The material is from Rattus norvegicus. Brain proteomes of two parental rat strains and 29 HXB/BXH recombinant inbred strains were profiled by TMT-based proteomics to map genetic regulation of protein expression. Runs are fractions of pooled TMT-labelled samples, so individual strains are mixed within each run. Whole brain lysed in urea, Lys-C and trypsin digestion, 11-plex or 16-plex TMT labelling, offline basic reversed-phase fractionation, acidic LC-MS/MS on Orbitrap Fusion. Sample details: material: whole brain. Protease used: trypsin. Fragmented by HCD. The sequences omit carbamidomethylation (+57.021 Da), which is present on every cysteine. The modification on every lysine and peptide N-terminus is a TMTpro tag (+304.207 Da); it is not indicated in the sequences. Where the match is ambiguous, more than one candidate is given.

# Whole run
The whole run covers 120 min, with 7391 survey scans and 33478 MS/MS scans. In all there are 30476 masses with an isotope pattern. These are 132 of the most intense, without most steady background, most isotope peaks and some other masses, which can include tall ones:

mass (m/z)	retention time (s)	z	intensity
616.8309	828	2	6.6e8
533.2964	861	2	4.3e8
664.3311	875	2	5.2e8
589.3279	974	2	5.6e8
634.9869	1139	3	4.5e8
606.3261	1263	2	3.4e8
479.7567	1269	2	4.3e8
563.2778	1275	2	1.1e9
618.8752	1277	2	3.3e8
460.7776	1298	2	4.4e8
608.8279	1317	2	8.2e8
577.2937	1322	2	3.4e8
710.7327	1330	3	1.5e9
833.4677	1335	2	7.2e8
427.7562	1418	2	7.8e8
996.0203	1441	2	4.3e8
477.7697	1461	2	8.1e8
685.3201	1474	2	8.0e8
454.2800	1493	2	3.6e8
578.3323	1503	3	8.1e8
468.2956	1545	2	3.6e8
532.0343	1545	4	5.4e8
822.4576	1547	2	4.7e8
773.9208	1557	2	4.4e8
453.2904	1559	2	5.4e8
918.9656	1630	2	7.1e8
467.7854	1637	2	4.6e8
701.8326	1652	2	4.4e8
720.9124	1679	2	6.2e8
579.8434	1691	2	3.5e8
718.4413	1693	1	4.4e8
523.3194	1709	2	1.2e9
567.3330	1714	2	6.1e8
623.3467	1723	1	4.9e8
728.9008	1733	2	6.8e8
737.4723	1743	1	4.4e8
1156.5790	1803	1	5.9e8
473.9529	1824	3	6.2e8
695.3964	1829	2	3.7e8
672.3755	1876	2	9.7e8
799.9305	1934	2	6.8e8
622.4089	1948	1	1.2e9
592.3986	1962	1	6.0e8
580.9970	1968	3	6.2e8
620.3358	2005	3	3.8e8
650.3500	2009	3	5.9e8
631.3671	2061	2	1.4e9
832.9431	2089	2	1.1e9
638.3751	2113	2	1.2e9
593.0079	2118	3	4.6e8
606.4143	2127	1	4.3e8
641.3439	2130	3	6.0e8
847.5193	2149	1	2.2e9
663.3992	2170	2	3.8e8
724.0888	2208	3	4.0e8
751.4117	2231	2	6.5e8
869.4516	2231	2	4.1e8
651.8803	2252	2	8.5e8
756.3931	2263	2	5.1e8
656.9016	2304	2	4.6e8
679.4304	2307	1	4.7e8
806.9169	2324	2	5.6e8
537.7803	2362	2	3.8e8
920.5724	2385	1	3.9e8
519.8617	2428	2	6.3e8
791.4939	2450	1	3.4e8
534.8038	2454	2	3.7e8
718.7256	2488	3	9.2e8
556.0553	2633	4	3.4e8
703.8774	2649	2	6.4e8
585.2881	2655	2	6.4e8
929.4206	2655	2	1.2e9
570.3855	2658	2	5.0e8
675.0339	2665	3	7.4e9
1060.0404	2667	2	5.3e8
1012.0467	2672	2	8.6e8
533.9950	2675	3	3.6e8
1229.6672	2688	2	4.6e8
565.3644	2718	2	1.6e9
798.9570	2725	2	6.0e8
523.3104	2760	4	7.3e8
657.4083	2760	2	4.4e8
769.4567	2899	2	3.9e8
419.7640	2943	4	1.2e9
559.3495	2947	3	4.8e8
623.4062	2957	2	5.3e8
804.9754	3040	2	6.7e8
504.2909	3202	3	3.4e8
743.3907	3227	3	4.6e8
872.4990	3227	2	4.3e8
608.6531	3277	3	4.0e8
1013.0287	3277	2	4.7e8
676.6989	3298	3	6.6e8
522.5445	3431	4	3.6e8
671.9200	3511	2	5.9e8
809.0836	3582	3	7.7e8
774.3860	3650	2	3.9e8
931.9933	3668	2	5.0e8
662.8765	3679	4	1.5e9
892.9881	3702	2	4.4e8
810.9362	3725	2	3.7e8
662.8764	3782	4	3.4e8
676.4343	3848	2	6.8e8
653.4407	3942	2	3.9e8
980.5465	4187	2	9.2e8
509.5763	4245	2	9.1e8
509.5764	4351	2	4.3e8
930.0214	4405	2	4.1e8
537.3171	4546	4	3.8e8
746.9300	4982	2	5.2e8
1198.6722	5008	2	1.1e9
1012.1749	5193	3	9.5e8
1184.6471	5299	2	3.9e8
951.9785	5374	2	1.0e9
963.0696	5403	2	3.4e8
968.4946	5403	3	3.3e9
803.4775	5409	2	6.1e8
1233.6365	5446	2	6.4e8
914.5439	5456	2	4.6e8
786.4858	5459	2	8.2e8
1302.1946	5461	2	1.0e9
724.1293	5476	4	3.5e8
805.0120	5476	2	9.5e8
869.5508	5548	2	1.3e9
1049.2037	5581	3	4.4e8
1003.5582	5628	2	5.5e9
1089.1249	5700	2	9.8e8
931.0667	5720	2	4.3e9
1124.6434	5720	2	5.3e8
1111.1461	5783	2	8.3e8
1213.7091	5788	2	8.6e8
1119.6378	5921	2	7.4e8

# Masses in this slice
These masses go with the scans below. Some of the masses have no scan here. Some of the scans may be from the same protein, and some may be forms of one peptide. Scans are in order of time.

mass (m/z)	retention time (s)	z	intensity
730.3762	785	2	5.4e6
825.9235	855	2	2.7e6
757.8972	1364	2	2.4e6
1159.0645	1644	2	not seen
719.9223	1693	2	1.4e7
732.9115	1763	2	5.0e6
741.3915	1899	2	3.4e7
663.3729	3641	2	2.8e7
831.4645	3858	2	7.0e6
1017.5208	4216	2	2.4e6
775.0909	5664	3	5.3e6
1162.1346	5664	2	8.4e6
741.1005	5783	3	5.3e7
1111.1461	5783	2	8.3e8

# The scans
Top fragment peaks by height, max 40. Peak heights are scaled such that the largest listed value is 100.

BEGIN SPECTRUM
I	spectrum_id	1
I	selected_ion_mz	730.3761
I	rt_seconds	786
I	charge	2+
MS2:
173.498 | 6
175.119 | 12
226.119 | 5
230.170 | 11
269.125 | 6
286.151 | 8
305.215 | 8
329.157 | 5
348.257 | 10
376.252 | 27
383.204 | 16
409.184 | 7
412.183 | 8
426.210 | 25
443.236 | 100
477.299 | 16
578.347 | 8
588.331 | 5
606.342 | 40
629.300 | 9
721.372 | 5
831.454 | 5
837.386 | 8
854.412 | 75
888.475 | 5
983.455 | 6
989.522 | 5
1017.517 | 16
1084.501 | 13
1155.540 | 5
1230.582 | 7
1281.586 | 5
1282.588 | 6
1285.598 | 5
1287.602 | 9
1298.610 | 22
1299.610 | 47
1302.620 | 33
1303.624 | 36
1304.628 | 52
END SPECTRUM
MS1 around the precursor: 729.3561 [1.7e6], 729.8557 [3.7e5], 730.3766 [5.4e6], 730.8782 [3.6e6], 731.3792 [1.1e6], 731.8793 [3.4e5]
Top candidate: ATEPQGEPGGGR 0.99
Protein: Rab11 family-interacting protein 5 (Rab11fip5, A0A0G2K1W1)
Identified fragments:
ion	m/z
y1+	175.119
internal PQ	226.119
internal PGGG	269.125
whole tag	305.215
y4-NH3+	329.157
a1+	348.257
b1+	376.252
internal EPQG	412.183
y5-NH3+	426.210
y5+	443.236
b2+	477.299
a3+	578.347
b3-H2O+	588.331
b3+	606.342
y7+	629.300
precursor-H2O++	721.372
b5+	831.454
y9-NH3+	837.386
y9+	854.412
b6+	888.475
y10+	983.455
a7+	989.522
b7+	1017.517
y11+	1084.501

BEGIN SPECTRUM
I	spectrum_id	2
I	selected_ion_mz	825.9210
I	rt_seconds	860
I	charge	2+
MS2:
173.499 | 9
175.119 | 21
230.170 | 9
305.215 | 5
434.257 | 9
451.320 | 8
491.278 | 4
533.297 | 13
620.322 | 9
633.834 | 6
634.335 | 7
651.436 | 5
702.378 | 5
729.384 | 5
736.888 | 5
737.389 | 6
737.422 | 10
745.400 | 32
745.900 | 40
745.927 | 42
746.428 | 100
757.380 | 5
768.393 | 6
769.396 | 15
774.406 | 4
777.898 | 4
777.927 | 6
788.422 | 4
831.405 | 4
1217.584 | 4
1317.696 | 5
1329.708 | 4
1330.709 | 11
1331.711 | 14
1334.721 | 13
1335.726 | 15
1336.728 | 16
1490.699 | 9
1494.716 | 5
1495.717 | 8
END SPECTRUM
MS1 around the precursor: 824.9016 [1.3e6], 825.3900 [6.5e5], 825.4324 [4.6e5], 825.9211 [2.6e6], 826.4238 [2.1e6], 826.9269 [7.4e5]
Top candidate: EGVTEAGASQGGQR 0.90
Protein: ADP-ribosylation factor interacting protein 1 (Arfip1, A0A8I6ACN3)
Identified fragments:
ion	m/z
y1+	175.119
whole tag	305.215
b1+	434.257
b2+	491.278
y9+	831.405
y13+	1217.584

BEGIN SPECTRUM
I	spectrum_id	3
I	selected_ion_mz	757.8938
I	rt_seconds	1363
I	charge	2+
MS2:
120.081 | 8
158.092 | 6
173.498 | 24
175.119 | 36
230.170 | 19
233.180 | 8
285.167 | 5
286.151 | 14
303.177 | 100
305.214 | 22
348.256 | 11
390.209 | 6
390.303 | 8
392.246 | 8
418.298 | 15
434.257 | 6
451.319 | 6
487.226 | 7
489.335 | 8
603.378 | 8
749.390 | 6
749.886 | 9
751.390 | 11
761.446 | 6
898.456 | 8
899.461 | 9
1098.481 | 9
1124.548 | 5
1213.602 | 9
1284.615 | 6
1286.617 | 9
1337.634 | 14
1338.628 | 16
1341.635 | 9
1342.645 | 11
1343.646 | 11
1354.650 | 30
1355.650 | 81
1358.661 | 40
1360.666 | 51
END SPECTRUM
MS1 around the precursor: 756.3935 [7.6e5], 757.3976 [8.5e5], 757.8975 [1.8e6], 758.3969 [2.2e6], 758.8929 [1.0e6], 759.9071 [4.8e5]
Top candidate: SSNGTFINSQR 0.99
Protein: Sarcolemmal membrane-associated protein (Slmap, P0C219)
Identified fragments:
ion	m/z
immonium F	120.081
y1-NH3+	158.092
y1+	175.119
y2-H2O+	285.167
y2-NH3+	286.151
y2+	303.177
whole tag	305.214
y3+	390.209
b1+	392.246
y4-NH3+	487.226
precursor-NH3++	749.390
precursor-NH3++ 13C	749.886
b5+	751.390
b6+	898.456
b6+ 13C	899.461

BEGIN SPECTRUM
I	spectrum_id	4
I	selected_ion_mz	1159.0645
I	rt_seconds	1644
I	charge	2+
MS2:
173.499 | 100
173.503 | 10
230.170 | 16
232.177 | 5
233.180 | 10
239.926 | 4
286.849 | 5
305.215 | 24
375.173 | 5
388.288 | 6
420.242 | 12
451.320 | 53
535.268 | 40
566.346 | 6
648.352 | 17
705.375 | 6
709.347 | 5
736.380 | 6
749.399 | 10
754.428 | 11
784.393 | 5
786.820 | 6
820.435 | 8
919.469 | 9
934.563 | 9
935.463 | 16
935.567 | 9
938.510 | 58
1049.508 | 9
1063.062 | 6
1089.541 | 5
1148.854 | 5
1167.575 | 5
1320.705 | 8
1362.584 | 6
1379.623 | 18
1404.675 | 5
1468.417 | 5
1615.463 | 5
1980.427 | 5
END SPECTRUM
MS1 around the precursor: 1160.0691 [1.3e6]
Top candidate: DDITADNTNDPSSTDK 0.99
Protein: SR-related CTD-associated factor 11 (Scaf11, A0A8I6GKB6)
Identified fragments:
ion	m/z
whole tag	305.215
b1+	420.242
y1+	451.320
b2+	535.268
y2+	566.346
b3+	648.352
b4+	749.399
y4+	754.428
b5+	820.435
b6+	935.463
y6+	938.510
b7+	1049.508
y8+	1167.575
b10-NH3+	1362.584
b10+	1379.623

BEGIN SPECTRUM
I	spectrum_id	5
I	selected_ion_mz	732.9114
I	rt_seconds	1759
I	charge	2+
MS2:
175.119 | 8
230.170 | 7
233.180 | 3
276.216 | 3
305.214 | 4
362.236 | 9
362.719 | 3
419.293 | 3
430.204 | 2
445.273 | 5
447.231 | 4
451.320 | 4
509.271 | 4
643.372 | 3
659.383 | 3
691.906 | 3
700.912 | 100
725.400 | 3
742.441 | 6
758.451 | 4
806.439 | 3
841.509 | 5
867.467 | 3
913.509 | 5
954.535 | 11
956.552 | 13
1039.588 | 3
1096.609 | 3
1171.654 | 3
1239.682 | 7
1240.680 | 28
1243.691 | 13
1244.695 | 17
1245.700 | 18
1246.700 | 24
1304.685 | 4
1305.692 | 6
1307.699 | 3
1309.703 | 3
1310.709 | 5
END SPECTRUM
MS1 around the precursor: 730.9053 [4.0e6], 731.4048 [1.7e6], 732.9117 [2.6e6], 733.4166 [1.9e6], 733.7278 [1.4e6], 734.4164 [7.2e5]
Top candidate: GM[Oxidation]PTVVISQGR 0.90
Protein: Dihydropyrimidinase-related protein 4 (Dpysl4, Q62951)
Identified fragments:
ion	m/z
y1+	175.119
whole tag	305.214
b1+	362.236
y4-NH3+	430.204
b2-CH4SO+	445.273
y4+	447.231
b2+	509.271
b4-CH4SO+	643.372
y6+	659.383
precursor-CH4SO++	700.912
b5-CH4SO+	742.441
y7+	758.451
b5+	806.439
b6-CH4SO+	841.509
y9+	956.552
y10-CH4SO+	1039.588

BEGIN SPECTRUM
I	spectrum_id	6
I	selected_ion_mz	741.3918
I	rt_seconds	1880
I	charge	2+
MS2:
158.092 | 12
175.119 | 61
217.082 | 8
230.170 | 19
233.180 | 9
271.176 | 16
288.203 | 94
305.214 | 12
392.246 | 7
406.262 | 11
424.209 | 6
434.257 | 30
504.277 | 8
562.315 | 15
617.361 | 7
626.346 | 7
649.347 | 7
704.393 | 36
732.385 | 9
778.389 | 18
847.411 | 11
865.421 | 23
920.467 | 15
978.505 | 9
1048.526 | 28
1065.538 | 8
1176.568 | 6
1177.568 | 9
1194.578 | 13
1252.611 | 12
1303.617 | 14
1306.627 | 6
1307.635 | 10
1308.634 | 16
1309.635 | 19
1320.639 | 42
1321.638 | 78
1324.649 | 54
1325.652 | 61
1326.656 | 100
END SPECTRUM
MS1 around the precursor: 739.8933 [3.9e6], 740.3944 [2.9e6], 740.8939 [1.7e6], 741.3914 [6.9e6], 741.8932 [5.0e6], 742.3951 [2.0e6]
Top candidate: EQSESLSELR 0.99
Protein: MTCL family member 3 (Mtcl3, A0ABK0L8H3)
Identified fragments:
ion	m/z
y1-NH3+	158.092
y1+	175.119
internal SE	217.082
y2-NH3+	271.176
y2+	288.203
whole tag	305.214
a1+	406.262
b1+	434.257
y4+	504.277
b2+	562.315
y5+	617.361
b3+	649.347
y6+	704.393
precursor-H2O++	732.385
b4+	778.389
b5-H2O+	847.411
b5+	865.421
y8+	920.467
b6+	978.505
y9+	1048.526
b7+	1065.538
b8-H2O+	1176.568
b8-H2O+ 13C	1177.568
b8+	1194.578

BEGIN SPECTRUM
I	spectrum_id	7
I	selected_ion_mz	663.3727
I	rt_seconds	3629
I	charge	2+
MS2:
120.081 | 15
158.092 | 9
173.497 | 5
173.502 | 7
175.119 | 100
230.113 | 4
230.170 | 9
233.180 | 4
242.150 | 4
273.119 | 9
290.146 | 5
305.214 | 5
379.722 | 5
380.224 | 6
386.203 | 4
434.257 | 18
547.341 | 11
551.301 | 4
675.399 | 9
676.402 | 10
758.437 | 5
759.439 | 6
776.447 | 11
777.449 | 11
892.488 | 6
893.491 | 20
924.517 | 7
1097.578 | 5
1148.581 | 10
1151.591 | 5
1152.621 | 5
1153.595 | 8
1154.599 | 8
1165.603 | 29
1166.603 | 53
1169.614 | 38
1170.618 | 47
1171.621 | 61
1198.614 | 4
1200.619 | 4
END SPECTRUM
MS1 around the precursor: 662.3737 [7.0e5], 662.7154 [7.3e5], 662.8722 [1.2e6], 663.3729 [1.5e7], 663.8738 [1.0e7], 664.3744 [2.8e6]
Top candidate: ELQTFIDR 0.99
Protein: MTCL family member 3 (Mtcl3, A0ABK0L8H3)
Identified fragments:
ion	m/z
immonium F	120.081
y1-NH3+	158.092
y1+	175.119
y2-NH3+	273.119
y2+	290.146
whole tag	305.214
y3-NH3+	386.203
b1+	434.257
b2+	547.341
b3+	675.399
b4-H2O+	758.437
b4+	776.447
y7+	892.488

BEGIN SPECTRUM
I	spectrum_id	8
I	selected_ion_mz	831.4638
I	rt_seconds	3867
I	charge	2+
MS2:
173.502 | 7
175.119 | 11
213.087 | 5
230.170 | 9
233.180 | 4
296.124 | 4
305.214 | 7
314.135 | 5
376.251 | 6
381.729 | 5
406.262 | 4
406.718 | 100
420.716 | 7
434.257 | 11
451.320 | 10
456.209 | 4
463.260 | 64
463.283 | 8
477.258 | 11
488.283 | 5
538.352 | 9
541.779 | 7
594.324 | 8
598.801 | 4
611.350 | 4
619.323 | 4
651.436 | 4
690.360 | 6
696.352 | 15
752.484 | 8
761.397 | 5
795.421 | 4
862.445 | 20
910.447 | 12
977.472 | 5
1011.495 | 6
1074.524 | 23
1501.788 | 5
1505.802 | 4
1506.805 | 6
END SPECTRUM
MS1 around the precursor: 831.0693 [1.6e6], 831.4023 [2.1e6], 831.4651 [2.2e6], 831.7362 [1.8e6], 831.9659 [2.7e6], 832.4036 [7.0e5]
Top candidate: EFDVDTLSK 0.99
Protein: Cortactin-binding protein 2 (Cttnbp2, Q2IBD4)
Identified fragments:
ion	m/z
whole tag	305.214
a1+	406.262
b1+	434.257
y1+	451.320
y2+	538.352
y3+	651.436
b3+	696.352
y4+	752.484
b4+	795.421
b5+	910.447
b6+	1011.495

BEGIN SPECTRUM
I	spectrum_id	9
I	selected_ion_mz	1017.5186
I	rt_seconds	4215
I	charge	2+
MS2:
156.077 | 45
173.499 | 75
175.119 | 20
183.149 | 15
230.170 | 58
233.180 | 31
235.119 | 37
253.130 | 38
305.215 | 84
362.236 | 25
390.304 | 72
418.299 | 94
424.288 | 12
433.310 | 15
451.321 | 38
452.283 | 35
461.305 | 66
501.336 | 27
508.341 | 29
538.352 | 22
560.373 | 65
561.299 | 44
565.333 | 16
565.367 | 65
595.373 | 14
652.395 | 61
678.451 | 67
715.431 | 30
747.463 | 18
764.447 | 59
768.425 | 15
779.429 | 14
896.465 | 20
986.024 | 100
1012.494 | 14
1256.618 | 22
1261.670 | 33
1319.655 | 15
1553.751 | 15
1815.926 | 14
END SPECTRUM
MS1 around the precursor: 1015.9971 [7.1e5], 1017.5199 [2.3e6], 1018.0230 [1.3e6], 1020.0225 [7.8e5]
Top candidate: IM[Oxidation]VDMLDEDGSGK 0.99
Protein: Calpain-2 catalytic subunit (Capn2, Q07009)
Identified fragments:
ion	m/z
whole tag	305.215
a1+	390.304
b1+	418.299
y1-H2O+	433.310
y1+	451.321
b2-CH4SO+	501.336
y2+	508.341
b2+	565.333
y3+	595.373
y4+	652.395
b4-CH4SO+	715.431
b4+	779.429
y6+	896.465

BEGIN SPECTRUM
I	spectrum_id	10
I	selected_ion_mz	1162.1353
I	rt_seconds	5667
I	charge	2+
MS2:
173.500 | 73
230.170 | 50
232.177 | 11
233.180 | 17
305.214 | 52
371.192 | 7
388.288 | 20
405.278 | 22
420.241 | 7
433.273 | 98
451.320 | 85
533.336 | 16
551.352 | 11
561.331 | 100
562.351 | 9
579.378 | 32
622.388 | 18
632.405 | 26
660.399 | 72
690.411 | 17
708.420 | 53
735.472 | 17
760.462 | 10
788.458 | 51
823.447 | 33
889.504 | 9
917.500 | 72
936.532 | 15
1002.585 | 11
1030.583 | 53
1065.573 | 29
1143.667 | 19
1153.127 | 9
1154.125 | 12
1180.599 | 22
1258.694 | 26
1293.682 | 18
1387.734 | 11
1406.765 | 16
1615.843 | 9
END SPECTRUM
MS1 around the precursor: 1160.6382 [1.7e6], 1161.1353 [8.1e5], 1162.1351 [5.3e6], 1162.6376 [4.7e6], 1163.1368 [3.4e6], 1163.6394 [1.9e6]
Top candidate: QQVQELLDELDEQK 0.99
Protein: Epidermal growth factor receptor pathway substrate 15 (Eps15, A0A8I5YC99)
Identified fragments:
ion	m/z
whole tag	305.214
internal QEL	371.192
a1+	405.278
b1+	433.273
y1+	451.320
a2+	533.336
b2+	561.331
y2-NH3+	562.351
y2+	579.378
a3+	632.405
b3+	660.399
y3-H2O+	690.411
y3+	708.420
a4+	760.462
b4+	788.458
y4+	823.447
a5+	889.504
b5+	917.500
y5+	936.532
a6+	1002.585
b6+	1030.583
y6+	1065.573
b7+	1143.667
precursor-H2O++	1153.127
y7+	1180.599
b8+	1258.694
y8+	1293.682
b9+	1387.734
y9+	1406.765
b11+	1615.843

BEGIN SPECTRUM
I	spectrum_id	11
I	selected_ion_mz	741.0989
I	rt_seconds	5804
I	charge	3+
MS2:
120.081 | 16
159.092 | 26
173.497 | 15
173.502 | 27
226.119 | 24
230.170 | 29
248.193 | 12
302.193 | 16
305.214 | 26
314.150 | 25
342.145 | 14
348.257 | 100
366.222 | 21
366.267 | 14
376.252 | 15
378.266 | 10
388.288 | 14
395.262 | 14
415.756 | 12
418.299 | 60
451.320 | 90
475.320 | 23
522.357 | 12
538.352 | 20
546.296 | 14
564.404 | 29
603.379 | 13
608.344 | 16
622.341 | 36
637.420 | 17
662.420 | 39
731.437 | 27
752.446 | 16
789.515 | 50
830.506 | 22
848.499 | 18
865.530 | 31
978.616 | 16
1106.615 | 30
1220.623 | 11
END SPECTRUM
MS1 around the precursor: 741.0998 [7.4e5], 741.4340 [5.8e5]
Top candidate: AVQQVFEHILDVSK 0.99
Protein: Complement C2 (C2, A0A8J8YKQ8)
Identified fragments:
ion	m/z
immonium F	120.081
whole tag	305.214
a1+	348.257
b1+	376.252
y1+	451.320
b2+	475.320
y2+	538.352
b3+	603.379
b8++	622.341
y3+	637.420
b4+	731.437
y4+	752.446
b5+	830.506
y5-NH3+	848.499
y5+	865.530
y6+	978.616
b7+	1106.615

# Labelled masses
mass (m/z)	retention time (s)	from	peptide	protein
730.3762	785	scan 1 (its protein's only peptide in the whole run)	ATEPQGEPGGGR	Rab11fip5 (rests on one peptide)
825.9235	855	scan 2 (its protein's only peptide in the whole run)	EGVTEAGASQGGQR	Arfip1 (rests on one peptide)
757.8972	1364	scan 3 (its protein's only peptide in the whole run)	SSNGTFINSQR	Slmap (rests on one peptide)
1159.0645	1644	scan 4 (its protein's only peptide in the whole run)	DDITADNTNDPSSTDK	Scaf11 (rests on one peptide)
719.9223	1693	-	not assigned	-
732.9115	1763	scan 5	GM[Oxidation]PTVVISQGR	Dpysl4
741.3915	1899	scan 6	EQSESLSELR	Mtcl3
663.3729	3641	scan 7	ELQTFIDR	Mtcl3
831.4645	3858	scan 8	EFDVDTLSK	Cttnbp2
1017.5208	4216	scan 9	IM[Oxidation]VDMLDEDGSGK	Capn2
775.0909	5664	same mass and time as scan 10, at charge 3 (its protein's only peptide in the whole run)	QQVQELLDELDEQK	Eps15 (rests on one peptide)
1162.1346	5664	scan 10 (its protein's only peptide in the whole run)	QQVQELLDELDEQK	Eps15 (rests on one peptide)
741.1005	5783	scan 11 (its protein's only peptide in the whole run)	AVQQVFEHILDVSK	Complement C2 (A0A8J8YKQ8) (rests on one peptide)
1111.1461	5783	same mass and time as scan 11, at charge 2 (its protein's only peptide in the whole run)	AVQQVFEHILDVSK	Complement C2 (A0A8J8YKQ8) (rests on one peptide)

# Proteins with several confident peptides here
- Scans 6 and 7: 2 peptides of MTCL family member 3 (Mtcl3, A0ABK0L8H3). These scans cover residues 634-643 and 881-888 of its 974 residues.